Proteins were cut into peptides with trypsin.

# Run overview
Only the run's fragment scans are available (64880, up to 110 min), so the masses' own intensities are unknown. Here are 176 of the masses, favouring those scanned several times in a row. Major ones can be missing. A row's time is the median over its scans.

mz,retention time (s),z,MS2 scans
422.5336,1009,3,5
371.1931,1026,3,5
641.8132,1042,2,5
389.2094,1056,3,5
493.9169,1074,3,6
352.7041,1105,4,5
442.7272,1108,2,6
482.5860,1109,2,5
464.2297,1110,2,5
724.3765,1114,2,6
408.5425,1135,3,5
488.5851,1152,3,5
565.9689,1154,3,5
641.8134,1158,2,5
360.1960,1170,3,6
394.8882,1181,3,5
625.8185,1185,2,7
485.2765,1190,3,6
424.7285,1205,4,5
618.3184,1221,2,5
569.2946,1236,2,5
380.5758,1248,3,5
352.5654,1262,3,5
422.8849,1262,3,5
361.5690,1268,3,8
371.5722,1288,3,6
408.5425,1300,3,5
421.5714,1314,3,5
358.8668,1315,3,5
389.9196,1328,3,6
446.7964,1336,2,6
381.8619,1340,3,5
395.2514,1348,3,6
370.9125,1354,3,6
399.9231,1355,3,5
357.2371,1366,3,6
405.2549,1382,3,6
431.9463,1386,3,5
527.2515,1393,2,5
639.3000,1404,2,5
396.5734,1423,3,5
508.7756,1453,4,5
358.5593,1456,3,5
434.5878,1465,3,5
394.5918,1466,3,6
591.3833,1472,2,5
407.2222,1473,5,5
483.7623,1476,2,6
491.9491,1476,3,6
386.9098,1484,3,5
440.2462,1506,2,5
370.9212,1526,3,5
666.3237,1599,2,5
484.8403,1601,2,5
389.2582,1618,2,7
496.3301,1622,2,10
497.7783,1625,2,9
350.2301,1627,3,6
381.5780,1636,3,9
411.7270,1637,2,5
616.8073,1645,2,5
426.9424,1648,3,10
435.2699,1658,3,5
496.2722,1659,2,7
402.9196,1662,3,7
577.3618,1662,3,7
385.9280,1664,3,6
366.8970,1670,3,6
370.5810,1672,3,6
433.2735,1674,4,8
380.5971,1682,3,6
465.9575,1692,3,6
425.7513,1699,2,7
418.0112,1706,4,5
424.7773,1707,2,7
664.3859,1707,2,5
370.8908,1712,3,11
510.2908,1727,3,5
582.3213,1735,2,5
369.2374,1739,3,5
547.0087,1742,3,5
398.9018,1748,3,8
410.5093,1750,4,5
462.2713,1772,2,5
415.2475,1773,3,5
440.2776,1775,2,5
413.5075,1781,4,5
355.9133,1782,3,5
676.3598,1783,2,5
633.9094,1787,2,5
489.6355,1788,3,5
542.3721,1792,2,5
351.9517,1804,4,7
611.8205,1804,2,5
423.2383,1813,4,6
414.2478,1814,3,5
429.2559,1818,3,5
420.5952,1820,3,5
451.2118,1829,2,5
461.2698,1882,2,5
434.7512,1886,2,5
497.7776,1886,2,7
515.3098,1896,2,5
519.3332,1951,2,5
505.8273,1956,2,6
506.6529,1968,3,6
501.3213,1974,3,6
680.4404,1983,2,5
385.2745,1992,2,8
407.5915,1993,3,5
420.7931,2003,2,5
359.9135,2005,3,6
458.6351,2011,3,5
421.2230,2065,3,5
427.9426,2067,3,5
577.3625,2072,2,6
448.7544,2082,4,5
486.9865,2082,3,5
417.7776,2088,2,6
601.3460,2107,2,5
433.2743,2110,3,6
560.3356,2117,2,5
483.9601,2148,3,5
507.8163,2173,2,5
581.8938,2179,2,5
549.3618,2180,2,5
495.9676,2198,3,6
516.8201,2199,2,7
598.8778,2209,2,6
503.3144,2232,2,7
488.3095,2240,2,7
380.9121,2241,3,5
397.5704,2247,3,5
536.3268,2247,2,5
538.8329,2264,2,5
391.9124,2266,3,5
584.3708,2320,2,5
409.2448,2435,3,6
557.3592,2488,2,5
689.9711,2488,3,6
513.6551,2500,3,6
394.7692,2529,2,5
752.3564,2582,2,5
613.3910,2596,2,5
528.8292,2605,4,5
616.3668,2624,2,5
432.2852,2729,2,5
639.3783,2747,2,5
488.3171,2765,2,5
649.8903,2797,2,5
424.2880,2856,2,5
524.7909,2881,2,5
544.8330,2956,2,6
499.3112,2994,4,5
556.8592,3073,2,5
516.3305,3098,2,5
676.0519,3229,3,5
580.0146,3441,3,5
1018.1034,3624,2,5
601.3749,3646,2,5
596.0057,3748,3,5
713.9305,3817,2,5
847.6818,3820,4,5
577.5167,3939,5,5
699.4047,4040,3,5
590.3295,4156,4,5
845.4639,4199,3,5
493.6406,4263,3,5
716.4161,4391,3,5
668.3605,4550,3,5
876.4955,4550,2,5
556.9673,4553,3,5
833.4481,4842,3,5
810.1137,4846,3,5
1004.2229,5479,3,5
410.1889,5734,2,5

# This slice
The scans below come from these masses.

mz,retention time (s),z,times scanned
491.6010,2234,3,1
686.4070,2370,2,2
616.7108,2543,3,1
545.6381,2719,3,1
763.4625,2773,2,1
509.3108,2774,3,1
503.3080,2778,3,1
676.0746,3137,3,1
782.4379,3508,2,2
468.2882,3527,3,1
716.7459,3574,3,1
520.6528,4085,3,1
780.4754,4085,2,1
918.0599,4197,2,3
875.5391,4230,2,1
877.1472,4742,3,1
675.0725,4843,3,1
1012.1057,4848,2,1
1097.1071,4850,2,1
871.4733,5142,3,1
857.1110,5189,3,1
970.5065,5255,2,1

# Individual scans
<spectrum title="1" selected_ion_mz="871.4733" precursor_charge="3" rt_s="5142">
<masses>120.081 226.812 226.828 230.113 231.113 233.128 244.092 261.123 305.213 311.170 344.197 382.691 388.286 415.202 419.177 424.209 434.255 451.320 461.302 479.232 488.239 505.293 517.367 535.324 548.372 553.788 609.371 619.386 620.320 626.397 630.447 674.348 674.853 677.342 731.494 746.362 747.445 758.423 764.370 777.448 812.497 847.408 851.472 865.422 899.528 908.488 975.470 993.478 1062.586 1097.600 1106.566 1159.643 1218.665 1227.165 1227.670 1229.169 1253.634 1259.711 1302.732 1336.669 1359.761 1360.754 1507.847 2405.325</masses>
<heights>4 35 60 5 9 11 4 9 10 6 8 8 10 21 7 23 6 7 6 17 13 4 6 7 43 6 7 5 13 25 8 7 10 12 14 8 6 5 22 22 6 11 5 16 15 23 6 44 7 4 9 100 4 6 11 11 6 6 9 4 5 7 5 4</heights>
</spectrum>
Candidate peptides:
  [TMTpro]-EADGSTQIFTVPYSSVPLLQR (prob. 0.90)
Fragment matches:
- 120.08: immonium F
- 244.09: internal ADG
- 305.21: whole tag
- 434.26: b1+
- 505.29: b2+
- 609.37: y5-NH3+
- 620.32: b3+
- 626.40: y5+
- 677.34: b4+
- 746.36: b5-H2O+
- 764.37: b5+
- 812.50: y7+
- 847.41: b6-H2O+
- 865.42: b6+
- 899.53: y8+
- 975.47: b7-H2O+
- 993.48: b7+
- 1062.59: y9+
- 1106.57: b8+
- 1159.64: y10+
- 1253.63: b9+
- 1336.67: b10-H2O+
- 1359.76: y12+
- 1360.75: y12+ 13C

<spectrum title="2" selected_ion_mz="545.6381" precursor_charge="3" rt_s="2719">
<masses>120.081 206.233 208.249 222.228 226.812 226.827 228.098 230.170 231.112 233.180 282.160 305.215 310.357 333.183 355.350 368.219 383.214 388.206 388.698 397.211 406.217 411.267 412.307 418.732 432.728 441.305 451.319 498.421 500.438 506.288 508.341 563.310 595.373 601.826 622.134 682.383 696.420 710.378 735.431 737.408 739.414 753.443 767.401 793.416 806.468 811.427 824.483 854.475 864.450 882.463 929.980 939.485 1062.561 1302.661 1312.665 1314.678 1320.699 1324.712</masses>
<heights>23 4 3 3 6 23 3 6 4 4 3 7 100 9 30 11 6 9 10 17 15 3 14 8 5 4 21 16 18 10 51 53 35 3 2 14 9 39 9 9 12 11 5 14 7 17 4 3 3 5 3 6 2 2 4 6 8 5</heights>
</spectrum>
Candidate peptides:
  [TMTpro]-SNGFTAGTSGK[TMTpro] (prob. 0.99)
Fragment matches:
- 120.08: immonium F
- 305.22: whole tag
- 368.22: y5-H2O++
- 451.32: y1+
- 506.29: b2+
- 508.34: y2+
- 563.31: b3+
- 595.37: y3+
- 682.38: a4+
- 696.42: y4+
- 710.38: b4+
- 735.43: y5-H2O+
- 753.44: y5+
- 793.42: b5-H2O+
- 806.47: y6-H2O+
- 811.43: b5+
- 824.48: y6+
- 864.45: b6-H2O+
- 882.46: b6+
- 939.49: b7+

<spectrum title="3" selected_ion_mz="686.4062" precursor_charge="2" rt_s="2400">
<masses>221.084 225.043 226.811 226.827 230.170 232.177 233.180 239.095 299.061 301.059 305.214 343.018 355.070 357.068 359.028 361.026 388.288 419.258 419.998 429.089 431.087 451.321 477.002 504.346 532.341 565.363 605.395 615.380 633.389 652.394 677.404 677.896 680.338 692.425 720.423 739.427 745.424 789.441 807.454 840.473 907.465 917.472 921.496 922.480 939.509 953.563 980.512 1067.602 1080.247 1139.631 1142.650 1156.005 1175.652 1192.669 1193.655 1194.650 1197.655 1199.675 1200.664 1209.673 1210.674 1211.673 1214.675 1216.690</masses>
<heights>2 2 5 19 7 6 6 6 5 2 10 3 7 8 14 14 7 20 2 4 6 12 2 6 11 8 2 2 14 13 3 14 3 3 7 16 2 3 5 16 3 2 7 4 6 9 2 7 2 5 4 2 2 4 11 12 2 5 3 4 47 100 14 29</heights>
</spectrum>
Candidate peptides:
  [TMTpro]-NLTSSNK[TMTpro] (prob. 0.99)
Fragment matches:
- 305.21: whole tag
- 419.26: b1+
- 451.32: y1+
- 504.35: a2+
- 532.34: b2+
- 565.36: y2+
- 605.40: a3+
- 615.38: b3-H2O+
- 633.39: b3+
- 652.39: y3+
- 677.40: p-H2O++
- 677.90: p-NH3++
- 692.43: a4+
- 720.42: b4+
- 739.43: y4+
- 789.44: b5-H2O+
- 807.45: b5+
- 840.47: y5+
- 921.50: b6+
- 953.56: y6+

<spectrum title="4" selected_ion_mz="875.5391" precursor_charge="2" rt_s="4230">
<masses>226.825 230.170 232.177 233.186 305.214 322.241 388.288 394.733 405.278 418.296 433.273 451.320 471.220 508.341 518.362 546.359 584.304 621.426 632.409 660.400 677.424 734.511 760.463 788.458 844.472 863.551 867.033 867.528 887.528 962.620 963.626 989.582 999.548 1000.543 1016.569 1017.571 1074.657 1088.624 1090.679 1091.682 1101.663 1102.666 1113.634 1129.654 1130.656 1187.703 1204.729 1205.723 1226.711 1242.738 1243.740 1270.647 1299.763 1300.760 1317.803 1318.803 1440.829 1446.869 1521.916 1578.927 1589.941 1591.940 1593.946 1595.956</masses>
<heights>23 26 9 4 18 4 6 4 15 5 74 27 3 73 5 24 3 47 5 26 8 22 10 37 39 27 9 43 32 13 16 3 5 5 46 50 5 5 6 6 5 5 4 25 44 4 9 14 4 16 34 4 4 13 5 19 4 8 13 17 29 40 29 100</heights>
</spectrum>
Candidate peptides:
  [TMTpro]-QLNQVEILGK[TMTpro] (prob. 0.99)
Fragment matches:
- 305.21: whole tag
- 405.28: a1+
- 433.27: b1+
- 451.32: y1+
- 471.22: internal NQVE
- 508.34: y2+
- 518.36: a2+
- 546.36: b2+
- 621.43: y3+
- 632.41: a3+
- 660.40: b3+
- 734.51: y4+
- 760.46: a4+
- 788.46: b4+
- 863.55: y5+
- 867.03: p-NH3++
- 887.53: b5+
- 962.62: y6+
- 963.63: y6+ 13C
- 999.55: b6-NH3+
- 1000.54: b6-NH3+ 13C
- 1016.57: b6+
- 1017.57: b6+ 13C
- 1090.68: y7+
- 1091.68: y7+ 13C
- 1101.66: a7+
- 1102.67: a7+ 13C
- 1129.65: b7+
- 1187.70: y8-NH3+
- 1204.73: y8+
- 1242.74: b8+
- 1299.76: b9+
- 1317.80: y9+

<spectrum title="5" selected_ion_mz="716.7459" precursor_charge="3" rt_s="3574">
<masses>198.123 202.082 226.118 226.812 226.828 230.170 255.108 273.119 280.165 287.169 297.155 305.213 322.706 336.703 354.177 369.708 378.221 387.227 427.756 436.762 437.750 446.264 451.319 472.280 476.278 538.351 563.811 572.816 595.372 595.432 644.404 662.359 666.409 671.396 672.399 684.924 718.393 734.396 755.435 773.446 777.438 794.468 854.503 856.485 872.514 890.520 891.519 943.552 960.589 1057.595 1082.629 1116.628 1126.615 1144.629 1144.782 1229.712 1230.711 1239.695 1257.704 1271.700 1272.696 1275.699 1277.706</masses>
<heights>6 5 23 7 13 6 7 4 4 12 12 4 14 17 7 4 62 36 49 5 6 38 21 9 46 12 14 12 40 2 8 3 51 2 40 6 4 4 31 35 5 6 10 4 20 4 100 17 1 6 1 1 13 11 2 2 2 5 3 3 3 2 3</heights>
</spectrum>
Candidate peptides:
  [TMTpro]-GNPVTVANSIPQAGSK[TMTpro] (prob. 0.99)
Fragment matches:
- 198.12: internal PQ-CO
- 202.08: internal NS
- 226.12: internal PQ
- 255.11: internal ANS-H2O
- 273.12: internal ANS
- 297.16: internal PQA
- 305.21: whole tag
- 354.18: internal PQAG
- 437.75: y6-NH3++
- 446.26: y6++
- 451.32: y1+
- 476.28: b2+
- 538.35: y2+
- 595.37: y3+
- 644.40: a4+
- 666.41: y4+
- 672.40: b4+
- 755.44: b5-H2O+
- 773.45: b5+
- 777.44: y5-NH3+
- 794.47: y5+
- 854.50: b6-H2O+
- 872.51: b6+
- 891.52: y6+
- 943.55: b7+
- 1057.60: b8+
- 1116.63: a9+
- 1126.62: b9-H2O+
- 1144.63: b9+
- 1229.71: a10+
- 1230.71: a10+ 13C
- 1239.70: b10-H2O+
- 1257.70: b10+

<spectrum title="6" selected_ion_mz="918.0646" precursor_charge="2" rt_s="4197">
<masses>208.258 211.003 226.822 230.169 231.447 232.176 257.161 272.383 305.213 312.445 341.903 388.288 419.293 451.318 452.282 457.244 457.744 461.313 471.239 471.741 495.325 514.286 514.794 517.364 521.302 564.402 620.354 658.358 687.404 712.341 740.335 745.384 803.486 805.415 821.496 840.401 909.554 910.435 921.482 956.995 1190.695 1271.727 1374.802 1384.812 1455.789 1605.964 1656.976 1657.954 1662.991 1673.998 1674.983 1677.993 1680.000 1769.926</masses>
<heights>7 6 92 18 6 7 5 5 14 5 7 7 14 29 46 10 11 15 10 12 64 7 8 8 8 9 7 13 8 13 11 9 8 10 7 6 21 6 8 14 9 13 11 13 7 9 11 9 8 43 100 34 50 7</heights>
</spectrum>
Candidate peptides:
  [TMTpro]-RPETLLQEIK[TMTpro] (prob. 0.90)
Fragment matches:
- 305.21: whole tag
- 451.32: y1+
- 461.31: b1+
- 564.40: y2+
- 687.40: b3+
- 803.49: y4-H2O+
- 821.50: y4+
- 909.55: p-NH3++
- 1271.73: b8+
- 1374.80: y9+
- 1384.81: b9+

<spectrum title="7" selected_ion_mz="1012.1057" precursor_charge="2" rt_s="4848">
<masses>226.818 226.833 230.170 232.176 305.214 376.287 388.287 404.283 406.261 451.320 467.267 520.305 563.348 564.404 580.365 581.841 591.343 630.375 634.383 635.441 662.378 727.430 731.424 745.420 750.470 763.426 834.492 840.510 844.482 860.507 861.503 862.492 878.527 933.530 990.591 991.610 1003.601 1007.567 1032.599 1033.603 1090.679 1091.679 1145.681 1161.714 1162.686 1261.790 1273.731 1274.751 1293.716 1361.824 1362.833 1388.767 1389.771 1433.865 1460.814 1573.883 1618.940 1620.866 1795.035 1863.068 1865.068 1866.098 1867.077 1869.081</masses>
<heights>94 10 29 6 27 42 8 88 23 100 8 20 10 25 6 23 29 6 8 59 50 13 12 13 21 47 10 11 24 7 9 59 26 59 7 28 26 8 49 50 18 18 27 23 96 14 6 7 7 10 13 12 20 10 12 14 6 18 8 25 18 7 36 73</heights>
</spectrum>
Candidate peptides:
  [TMTpro]-TNAATVAVIQDALK[TMTpro] (prob. 0.99)
Fragment matches:
- 305.21: whole tag
- 406.26: b1+
- 451.32: y1+
- 520.31: b2+
- 563.35: a3+
- 564.40: y2+
- 591.34: b3+
- 634.38: a4+
- 635.44: y3+
- 662.38: b4+
- 745.42: b5-H2O+
- 750.47: y4+
- 763.43: b5+
- 844.48: b6-H2O+
- 860.51: y5-H2O+
- 861.50: y5-NH3+
- 862.49: b6+
- 878.53: y5+
- 933.53: b7+
- 991.61: y6+
- 1032.60: b8+
- 1033.60: b8+ 13C
- 1090.68: y7+
- 1091.68: y7+ 13C
- 1145.68: b9+
- 1161.71: y8+
- 1273.73: b10+
- 1361.82: y10+
- 1362.83: y10+ 13C
- 1388.77: b11+
Probably co-isolated: [TMTpro]-VPETMPPQLFEK[TMTpro] [z=2] - y2+ 580.37, b3+ 630.38, y3+ 727.43, b4+ 731.42, y4+ 840.51, y8+ 1293.72, y11+ 1620.87

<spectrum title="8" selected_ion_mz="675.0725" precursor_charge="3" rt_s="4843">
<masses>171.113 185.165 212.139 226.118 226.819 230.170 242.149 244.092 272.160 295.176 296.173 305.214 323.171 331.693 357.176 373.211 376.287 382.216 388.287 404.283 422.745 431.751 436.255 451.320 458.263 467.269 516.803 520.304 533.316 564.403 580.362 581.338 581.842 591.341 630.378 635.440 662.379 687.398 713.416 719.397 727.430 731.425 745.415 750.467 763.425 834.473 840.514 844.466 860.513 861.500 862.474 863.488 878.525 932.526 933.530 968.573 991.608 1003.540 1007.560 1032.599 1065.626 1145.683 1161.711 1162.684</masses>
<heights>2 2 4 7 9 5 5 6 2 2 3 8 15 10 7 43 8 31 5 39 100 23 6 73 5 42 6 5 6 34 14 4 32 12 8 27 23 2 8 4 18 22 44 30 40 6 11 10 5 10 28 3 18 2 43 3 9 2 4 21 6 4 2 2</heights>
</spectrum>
Same neutral mass as scan 7, at another charge and at about the same time. Shared peaks include that scan's b9+, y1+, y2+, y3+, y4+, y5+, y6+ and y8+.
Candidate peptides:
  [TMTpro]-TNAATVAVIQDALK[TMTpro] (prob. 0.99)
Fragment matches:
- 171.11: internal VA
- 242.15: internal IQ
- 244.09: internal QD
- 272.16: internal ATV
- 305.21: whole tag
- 357.18: internal IQD
- 451.32: y1+
- 520.30: b2+
- 564.40: y2+
- 591.34: b3+
- 635.44: y3+
- 662.38: b4+
- 745.42: b5-H2O+
- 750.47: y4+
- 763.43: b5+
- 860.51: y5-H2O+
- 861.50: y5-NH3+
- 878.53: y5+
- 933.53: b7+
- 991.61: y6+
- 1032.60: b8+
- 1145.68: b9+
- 1161.71: y8+
Probably co-isolated: [TMTpro]-VPETMPPQLFEK[TMTpro] [z=3] - y2+ 580.36, b3+ 630.38, y3+ 727.43, b4+ 731.43, y4+ 840.51, y5+ 968.57, y6+ 1065.63, y7+ 1162.68

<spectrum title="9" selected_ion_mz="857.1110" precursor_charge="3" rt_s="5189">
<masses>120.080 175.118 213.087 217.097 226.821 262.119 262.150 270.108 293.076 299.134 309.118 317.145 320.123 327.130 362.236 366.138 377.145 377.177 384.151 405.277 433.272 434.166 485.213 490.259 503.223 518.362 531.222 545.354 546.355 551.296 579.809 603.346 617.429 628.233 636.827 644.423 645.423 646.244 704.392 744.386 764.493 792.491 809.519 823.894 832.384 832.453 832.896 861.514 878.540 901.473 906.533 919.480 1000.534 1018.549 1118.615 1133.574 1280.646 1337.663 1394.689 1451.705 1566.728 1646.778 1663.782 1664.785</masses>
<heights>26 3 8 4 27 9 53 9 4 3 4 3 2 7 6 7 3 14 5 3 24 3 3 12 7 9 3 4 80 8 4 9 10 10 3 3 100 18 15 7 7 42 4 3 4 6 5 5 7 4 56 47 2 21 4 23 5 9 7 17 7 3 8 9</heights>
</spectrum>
Candidate peptides:
  [TMTpro]-GALVFNPDGGGFDVSQTLLDSR (prob. 0.99)
Fragment matches:
- 120.08: immonium F
- 175.12: y1+
- 213.09: internal PD
- 262.12: internal FN
- 262.15: y2+
- 270.11: internal PDG
- 299.13: internal SQT-H2O
- 317.15: internal SQT
- 320.12: internal GFD
- 327.13: internal NPD
- 362.24: b1+
- 377.15: internal GGFD
- 377.18: y3+
- 384.15: internal NPDG
- 405.28: a2+
- 433.27: b2+
- 490.26: y4+
- 518.36: a3+
- 546.36: b3+
- 603.35: y5+
- 617.43: a4+
- 645.42: b4+
- 704.39: y6+
- 764.49: a5+
- 792.49: b5+
- 832.45: y7+
- 878.54: a6+
- 901.47: y8-H2O+
- 906.53: b6+
- 919.48: y8+
- 1000.53: y9-H2O+
- 1018.55: y9+
- 1118.62: b8+
- 1133.57: y10+
- 1280.65: y11+
- 1337.66: y12+
- 1394.69: y13+
- 1451.71: y14+
- 1566.73: y15+
- 1663.78: y16+
- 1664.79: y16+ 13C

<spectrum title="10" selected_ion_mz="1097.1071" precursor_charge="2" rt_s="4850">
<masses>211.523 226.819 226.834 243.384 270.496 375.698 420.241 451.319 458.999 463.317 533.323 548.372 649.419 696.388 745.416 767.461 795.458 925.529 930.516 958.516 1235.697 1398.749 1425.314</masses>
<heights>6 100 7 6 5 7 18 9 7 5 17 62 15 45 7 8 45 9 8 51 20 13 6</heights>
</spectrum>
Candidate peptides:
  [TMTpro]-DIYVYPNVQ[Deamidated]FTPK[TMTpro] (prob. 0.95)
Fragment matches:
- 420.24: b1+
- 451.32: y1+
- 533.32: b2+
- 548.37: y2+
- 649.42: y3+
- 696.39: b3+
- 767.46: a4+
- 795.46: b4+
- 925.53: y5+
- 958.52: b5+
- 1235.70: y8+
- 1398.75: y9+

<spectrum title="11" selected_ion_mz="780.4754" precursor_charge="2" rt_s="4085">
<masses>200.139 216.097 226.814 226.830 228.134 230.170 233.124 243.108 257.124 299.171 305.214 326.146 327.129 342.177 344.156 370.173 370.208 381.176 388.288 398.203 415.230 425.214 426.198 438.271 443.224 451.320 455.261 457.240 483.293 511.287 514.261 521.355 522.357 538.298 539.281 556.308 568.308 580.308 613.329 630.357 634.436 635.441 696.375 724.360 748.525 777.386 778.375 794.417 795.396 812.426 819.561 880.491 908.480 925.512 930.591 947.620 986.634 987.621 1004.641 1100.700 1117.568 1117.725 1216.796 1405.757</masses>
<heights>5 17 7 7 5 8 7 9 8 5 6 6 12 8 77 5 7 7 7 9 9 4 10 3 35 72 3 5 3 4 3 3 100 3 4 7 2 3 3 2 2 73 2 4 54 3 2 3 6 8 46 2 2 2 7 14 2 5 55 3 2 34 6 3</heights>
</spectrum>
Candidate peptides:
  TNQVLGQALLAK[TMTpro] (prob. 0.99)
Fragment matches:
- 200.14: internal QV-CO
- 216.10: b2+
- 228.13: internal QV
- 243.11: internal NQ
- 257.12: internal GQA
- 299.17: internal LGQ
- 305.21: whole tag
- 326.15: b3-H2O+
- 327.13: b3-NH3+
- 342.18: internal NQV
- 344.16: b3+
- 370.21: internal LGQA
- 415.23: a4+
- 425.21: b4-H2O+
- 426.20: b4-NH3+
- 443.22: b4+
- 451.32: y1+
- 455.26: internal NQVL
- 522.36: y2+
- 538.30: b5-H2O+
- 539.28: b5-NH3+
- 556.31: b5+
- 613.33: b6+
- 635.44: y3+
- 724.36: b7-NH3+
- 748.53: y4+
- 794.42: b8-H2O+
- 795.40: b8-NH3+
- 812.43: b8+
- 819.56: y5+
- 908.48: b9-NH3+
- 925.51: b9+
- 930.59: y6-NH3+
- 947.62: y6+
- 987.62: y7-NH3+
- 1004.64: y7+
- 1100.70: y8-NH3+
- 1117.73: y8+
- 1216.80: y9+

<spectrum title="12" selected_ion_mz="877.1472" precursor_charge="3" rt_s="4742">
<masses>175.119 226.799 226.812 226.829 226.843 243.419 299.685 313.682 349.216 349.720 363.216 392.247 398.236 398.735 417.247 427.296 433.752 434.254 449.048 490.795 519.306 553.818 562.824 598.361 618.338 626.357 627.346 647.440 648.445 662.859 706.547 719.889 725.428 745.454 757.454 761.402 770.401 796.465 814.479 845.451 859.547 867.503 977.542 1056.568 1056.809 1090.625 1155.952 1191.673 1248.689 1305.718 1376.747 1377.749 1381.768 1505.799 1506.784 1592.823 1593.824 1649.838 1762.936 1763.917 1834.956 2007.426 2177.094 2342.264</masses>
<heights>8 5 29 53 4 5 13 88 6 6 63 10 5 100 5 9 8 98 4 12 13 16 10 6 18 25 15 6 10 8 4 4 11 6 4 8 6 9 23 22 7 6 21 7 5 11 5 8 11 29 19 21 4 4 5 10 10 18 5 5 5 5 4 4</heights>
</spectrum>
Candidate peptides:
  [TMTpro]-SPHVAALGSEAGGTLYGLQVLER (prob. 0.99)
Fragment matches:
- 175.12: y1+
- 313.68: b3++
- 363.22: b4++
- 392.25: b1+
- 398.74: b5++
- 417.25: y3+
- 434.25: b6++
- 490.80: b7++
- 519.31: b8++
- 553.82: b9-H2O++
- 562.82: b9++
- 598.36: a3+
- 618.34: b10-H2O++
- 626.36: b3+
- 627.35: b10++
- 662.86: b11++
- 719.89: b13++
- 725.43: b4+
- 757.45: y6+
- 761.40: b14-H2O++
- 770.40: b14++
- 796.47: b5+
- 814.48: y7+
- 867.50: b6+
- 977.54: y8+
- 1090.63: y9+
- 1191.67: y10+
- 1248.69: y11+
- 1305.72: y12+
- 1376.75: y13+
- 1377.75: y13+ 13C
- 1505.80: y14+
- 1592.82: y15+
- 1593.82: y15+ 13C
- 1649.84: y16+
- 1762.94: y17+

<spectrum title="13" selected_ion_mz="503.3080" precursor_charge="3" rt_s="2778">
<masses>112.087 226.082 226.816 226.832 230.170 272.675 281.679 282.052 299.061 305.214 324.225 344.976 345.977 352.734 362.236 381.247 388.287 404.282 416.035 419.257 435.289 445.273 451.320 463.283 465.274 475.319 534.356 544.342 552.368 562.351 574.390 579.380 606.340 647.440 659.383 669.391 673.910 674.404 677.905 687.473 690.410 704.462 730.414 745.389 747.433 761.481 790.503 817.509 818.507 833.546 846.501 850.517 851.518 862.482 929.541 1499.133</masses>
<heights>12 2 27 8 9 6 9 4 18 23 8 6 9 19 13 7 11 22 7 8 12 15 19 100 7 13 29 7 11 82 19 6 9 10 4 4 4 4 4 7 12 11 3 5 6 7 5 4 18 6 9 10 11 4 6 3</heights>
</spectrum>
Candidate peptides:
  [TMTpro]-GTVQGGGLT[Dehydrated]K[TMTpro] (prob. 0.85)
Fragment matches:
- 305.21: whole tag
- 324.23: y3++
- 352.73: y4++
- 362.24: b1+
- 381.25: y5++
- 435.29: a2+
- 445.27: b2-H2O+
- 451.32: y1+
- 463.28: b2+
- 465.27: y7-NH3++
- 534.36: y2+
- 544.34: b3-H2O+
- 562.35: b3+
- 647.44: y3+
- 690.41: b4+
- 704.46: y4+
- 747.43: b5+
- 761.48: y5+
- 818.51: y6+
- 929.54: y7-NH3+

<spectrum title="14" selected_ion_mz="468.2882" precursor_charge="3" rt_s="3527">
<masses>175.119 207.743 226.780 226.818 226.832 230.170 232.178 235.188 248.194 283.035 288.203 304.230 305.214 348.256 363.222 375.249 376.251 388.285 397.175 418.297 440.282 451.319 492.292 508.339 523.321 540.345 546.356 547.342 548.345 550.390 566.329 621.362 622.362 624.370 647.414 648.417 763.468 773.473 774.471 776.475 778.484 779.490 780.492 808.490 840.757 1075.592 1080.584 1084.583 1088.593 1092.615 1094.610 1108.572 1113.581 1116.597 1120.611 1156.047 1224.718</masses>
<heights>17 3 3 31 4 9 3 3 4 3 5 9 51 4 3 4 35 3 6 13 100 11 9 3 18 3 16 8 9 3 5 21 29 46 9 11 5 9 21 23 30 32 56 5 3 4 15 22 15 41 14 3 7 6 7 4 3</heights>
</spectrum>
Candidate peptides: no peptide assigned

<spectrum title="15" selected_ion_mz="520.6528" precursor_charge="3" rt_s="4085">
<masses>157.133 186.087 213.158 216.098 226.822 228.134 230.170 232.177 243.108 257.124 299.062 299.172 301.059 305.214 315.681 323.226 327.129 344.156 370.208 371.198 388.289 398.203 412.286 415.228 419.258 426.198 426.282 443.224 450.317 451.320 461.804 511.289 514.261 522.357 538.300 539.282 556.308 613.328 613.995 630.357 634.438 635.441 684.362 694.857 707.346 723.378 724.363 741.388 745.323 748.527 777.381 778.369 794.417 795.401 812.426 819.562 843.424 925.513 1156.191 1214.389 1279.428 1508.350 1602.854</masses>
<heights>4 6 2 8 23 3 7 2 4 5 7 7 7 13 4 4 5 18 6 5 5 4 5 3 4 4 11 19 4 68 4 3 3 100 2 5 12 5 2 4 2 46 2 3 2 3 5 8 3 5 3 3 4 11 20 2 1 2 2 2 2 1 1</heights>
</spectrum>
Same neutral mass as scan 11, at another charge and at about the same time. Shared peaks include scan 11's b6+, b8+, b9+, y1+, y2+, y3+, y4+ and y5+.
Candidate peptides:
  TNQVLGQALLAK[TMTpro] (prob. 0.99)
Fragment matches:
- 186.09: internal GQ
- 213.16: internal VL
- 216.10: b2+
- 228.13: internal QV
- 243.11: internal NQ
- 257.12: internal GQA
- 299.17: internal LGQ
- 305.21: whole tag
- 327.13: b3-NH3+
- 344.16: b3+
- 370.21: internal LGQA
- 415.23: a4+
- 426.20: b4-NH3+
- 443.22: b4+
- 451.32: y1+
- 522.36: y2+
- 538.30: b5-H2O+
- 539.28: b5-NH3+
- 556.31: b5+
- 613.33: b6+
- 635.44: y3+
- 723.38: b7-H2O+
- 724.36: b7-NH3+
- 741.39: b7+
- 748.53: y4+
- 794.42: b8-H2O+
- 795.40: b8-NH3+
- 812.43: b8+
- 819.56: y5+
- 925.51: b9+

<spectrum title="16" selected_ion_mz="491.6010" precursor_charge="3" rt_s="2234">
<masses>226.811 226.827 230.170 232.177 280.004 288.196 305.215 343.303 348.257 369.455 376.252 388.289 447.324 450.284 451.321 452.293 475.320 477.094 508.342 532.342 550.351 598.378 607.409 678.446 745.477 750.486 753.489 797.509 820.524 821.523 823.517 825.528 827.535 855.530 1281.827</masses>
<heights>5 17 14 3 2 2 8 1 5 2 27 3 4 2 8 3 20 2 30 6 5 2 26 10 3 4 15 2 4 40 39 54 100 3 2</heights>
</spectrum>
Candidate peptides: no reliable match

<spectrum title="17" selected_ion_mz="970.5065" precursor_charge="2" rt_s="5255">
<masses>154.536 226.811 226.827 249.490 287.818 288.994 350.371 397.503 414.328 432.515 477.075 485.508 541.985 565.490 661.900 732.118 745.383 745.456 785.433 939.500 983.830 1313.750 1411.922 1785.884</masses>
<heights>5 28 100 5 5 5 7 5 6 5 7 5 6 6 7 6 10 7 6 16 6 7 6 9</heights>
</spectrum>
Candidate peptides: no reliable match

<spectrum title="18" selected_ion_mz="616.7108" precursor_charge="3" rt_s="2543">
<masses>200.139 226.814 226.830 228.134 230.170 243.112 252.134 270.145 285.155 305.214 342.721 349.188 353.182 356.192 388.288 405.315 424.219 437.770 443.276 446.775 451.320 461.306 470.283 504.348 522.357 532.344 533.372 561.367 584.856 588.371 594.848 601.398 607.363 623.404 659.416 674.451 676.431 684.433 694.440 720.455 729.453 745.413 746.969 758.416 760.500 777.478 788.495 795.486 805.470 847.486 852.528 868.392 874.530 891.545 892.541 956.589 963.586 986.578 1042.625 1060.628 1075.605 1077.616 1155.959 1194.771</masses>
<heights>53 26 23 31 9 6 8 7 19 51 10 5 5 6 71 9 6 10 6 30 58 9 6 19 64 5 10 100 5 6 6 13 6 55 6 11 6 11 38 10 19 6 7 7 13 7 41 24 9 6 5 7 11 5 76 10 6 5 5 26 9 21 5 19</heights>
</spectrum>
Candidate peptides:
  NLGAK[TMTpro]PAPTATAK[TMTpro] (prob. 0.99)
Fragment matches:
- 200.14: a2+
- 228.13: b2+
- 252.13: internal APT-H2O
- 270.15: internal APT
- 285.16: b3+
- 305.21: whole tag
- 356.19: b4+
- 437.77: y6-H2O++
- 443.28: b6++
- 446.78: y6++
- 451.32: y1+
- 470.28: b7-NH3++
- 504.35: y2-H2O+
- 522.36: y2+
- 561.37: internal GAK[TMTpro]
- 601.40: internal AK[TMTpro]P
- 623.40: y3+
- 674.45: internal LGAK[TMTpro]
- 676.43: y4-H2O+
- 694.44: y4+
- 746.97: y9++
- 760.50: a5+
- 777.48: y5-H2O+
- 788.50: b5+
- 795.49: y5+
- 874.53: y6-H2O+
- 892.54: y6+
- 956.59: b7+
- 963.59: y7+
- 1042.63: y8-H2O+
- 1060.63: y8+

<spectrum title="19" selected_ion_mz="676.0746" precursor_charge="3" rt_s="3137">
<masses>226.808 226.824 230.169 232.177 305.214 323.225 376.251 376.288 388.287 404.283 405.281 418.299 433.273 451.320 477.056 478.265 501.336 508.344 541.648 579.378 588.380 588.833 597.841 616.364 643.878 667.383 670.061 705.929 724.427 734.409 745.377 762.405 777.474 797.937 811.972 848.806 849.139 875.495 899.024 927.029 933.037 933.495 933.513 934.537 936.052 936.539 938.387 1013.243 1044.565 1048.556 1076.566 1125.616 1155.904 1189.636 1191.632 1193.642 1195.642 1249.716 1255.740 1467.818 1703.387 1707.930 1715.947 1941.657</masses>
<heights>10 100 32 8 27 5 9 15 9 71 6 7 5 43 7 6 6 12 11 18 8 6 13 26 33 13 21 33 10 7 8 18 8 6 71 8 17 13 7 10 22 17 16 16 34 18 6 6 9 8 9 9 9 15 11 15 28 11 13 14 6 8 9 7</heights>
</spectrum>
Candidate peptides:
  [TMTpro]-VPN[Deamidated]GK[TMTpro]NLDAGK[TMTpro] (prob. 0.99)
Fragment matches:
- 305.21: whole tag
- 376.29: a1+
- 404.28: b1+
- 451.32: y1+
- 501.34: b2+
- 508.34: y2+
- 541.65: y10+++
- 579.38: y3+
- 616.36: b3+
- 705.93: y8++
- 724.43: b8++
- 811.97: y10++

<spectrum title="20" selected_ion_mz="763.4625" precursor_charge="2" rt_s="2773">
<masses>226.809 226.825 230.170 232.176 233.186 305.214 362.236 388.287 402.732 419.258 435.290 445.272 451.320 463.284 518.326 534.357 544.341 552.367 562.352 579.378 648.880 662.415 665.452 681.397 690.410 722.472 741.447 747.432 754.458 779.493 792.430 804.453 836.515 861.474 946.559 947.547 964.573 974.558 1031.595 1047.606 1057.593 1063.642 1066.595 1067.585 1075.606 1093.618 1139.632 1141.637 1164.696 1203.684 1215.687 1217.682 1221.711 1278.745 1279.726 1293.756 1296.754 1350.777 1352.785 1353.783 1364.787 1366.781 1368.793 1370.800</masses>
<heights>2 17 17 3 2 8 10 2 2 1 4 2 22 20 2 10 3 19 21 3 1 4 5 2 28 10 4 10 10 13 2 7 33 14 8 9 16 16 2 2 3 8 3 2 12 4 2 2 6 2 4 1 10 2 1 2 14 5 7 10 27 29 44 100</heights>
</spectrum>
Against scan 13, this peptide measures about 18.01 Da heavier. The peaks in common include that scan's b1+, b2+, b3+, b4+, b5+ and y1+. Shifted by that mass: that scan's y2+ to 552.37, y3+ to 665.45, y4+ to 722.47, y5+ to 779.49, y6+ to 836.52.
Candidate peptides:
  [TMTpro]-GTVQGGGLTK[TMTpro] (prob. 0.99)
Fragment matches:
- 305.21: whole tag
- 362.24: b1+
- 435.29: a2+
- 445.27: b2-H2O+
- 451.32: y1+
- 463.28: b2+
- 534.36: a3+
- 544.34: b3-H2O+
- 552.37: y2+
- 562.35: b3+
- 662.42: a4+
- 665.45: y3+
- 690.41: b4+
- 722.47: y4+
- 747.43: b5+
- 754.46: p-H2O++
- 779.49: y5+
- 804.45: b6+
- 836.52: y6+
- 861.47: b7+
- 946.56: y7-H2O+
- 947.55: y7-NH3+
- 964.57: y7+
- 974.56: b8+
- 1047.61: a9+
- 1057.59: b9-H2O+
- 1063.64: y8+
- 1075.61: b9+
- 1164.70: y9+

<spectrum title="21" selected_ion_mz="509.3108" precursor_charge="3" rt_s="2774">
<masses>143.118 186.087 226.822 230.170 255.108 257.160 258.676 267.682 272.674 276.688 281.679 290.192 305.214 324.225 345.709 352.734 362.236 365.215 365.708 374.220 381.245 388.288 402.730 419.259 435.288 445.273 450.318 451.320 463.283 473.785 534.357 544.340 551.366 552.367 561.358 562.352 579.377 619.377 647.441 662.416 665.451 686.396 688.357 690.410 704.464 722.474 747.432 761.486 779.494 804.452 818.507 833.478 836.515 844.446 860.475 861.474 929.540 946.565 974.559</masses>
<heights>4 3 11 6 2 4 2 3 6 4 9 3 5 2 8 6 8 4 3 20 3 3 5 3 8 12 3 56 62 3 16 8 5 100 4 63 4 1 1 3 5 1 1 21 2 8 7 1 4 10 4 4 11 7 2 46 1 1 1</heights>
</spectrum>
Same neutral mass as scan 20, in a different charge state and at about the same time. Shared peaks include that scan's b7+, b8+, y1+, y2+, y3+, y4+, y5+ and y6+.
Candidate peptides:
  [TMTpro]-GTVQGGGLTK[TMTpro] (prob. 0.99)
Fragment matches:
- 186.09: internal QG
- 267.68: y2-H2O++
- 276.69: y2++
- 305.21: whole tag
- 324.23: y3-H2O++
- 352.73: y4-H2O++
- 362.24: b1+
- 381.25: y5-H2O++
- 435.29: a2+
- 445.27: b2-H2O+
- 451.32: y1+
- 463.28: b2+
- 473.79: y7-H2O++
- 534.36: a3+
- 544.34: b3-H2O+
- 552.37: y2+
- 562.35: b3+
- 647.44: y3-H2O+
- 662.42: a4+
- 665.45: y3+
- 690.41: b4+
- 704.46: y4-H2O+
- 722.47: y4+
- 747.43: b5+
- 761.49: y5-H2O+
- 779.49: y5+
- 804.45: b6+
- 818.51: y6-H2O+
- 833.48: a7+
- 836.52: y6+
- 844.45: b7-NH3+
- 861.47: b7+
- 946.57: y7-H2O+
- 974.56: b8+

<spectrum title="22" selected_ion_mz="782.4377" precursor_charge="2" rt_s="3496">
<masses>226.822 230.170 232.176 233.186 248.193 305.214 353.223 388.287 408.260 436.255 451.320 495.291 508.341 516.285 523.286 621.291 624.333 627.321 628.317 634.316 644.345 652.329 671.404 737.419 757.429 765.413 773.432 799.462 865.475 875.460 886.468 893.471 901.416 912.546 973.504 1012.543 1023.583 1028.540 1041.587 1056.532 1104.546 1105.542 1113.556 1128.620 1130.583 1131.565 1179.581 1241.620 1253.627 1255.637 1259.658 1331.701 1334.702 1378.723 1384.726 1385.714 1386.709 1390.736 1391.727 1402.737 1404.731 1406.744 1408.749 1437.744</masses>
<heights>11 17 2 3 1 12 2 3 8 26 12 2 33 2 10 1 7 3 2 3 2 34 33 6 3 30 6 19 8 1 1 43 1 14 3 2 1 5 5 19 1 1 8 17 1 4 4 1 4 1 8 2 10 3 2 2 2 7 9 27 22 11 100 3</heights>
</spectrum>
Candidate peptides:
  [TMTpro]-MSELQYGK[TMTpro] (prob. 0.99)
Fragment matches:
- 305.21: whole tag
- 408.26: a1+
- 436.26: b1+
- 451.32: y1+
- 495.29: a2+
- 508.34: y2+
- 523.29: b2+
- 624.33: a3+
- 634.32: b3-H2O+
- 652.33: b3+
- 671.40: y3+
- 737.42: a4+
- 765.41: b4+
- 773.43: p-H2O++
- 799.46: y4+
- 865.48: a5+
- 875.46: b5-H2O+
- 893.47: b5+
- 912.55: y5+
- 1023.58: y6-H2O+
- 1028.54: a6+
- 1041.59: y6+
- 1056.53: b6+
- 1113.56: b7+
- 1128.62: y7+

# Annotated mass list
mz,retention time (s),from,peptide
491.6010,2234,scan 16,unknown
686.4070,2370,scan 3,[TMTpro]-NLTSSNK[TMTpro]
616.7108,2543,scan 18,NLGAK[TMTpro]PAPTATAK[TMTpro]
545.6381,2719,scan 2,[TMTpro]-SNGFTAGTSGK[TMTpro]
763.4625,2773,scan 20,[TMTpro]-GTVQGGGLTK[TMTpro]
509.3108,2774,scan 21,[TMTpro]-GTVQGGGLTK[TMTpro]
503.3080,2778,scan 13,[TMTpro]-GTVQGGGLT[Dehydrated]K[TMTpro]
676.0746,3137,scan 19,[TMTpro]-VPN[Deamidated]GK[TMTpro]NLDAGK[TMTpro]
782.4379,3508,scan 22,[TMTpro]-MSELQYGK[TMTpro]
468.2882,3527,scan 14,unknown
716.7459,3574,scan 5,[TMTpro]-GNPVTVANSIPQAGSK[TMTpro]
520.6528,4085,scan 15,TNQVLGQALLAK[TMTpro]
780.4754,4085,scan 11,TNQVLGQALLAK[TMTpro]
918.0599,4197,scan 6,[TMTpro]-RPETLLQEIK[TMTpro]
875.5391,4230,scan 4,[TMTpro]-QLNQVEILGK[TMTpro]
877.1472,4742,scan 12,[TMTpro]-SPHVAALGSEAGGTLYGLQVLER
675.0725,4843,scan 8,[TMTpro]-TNAATVAVIQDALK[TMTpro]
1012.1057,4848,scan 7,[TMTpro]-TNAATVAVIQDALK[TMTpro]
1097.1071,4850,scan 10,[TMTpro]-DIYVYPNVQ[Deamidated]FTPK[TMTpro]
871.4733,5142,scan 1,[TMTpro]-EADGSTQIFTVPYSSVPLLQR
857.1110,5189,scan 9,[TMTpro]-GALVFNPDGGGFDVSQTLLDSR
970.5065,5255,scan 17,unknown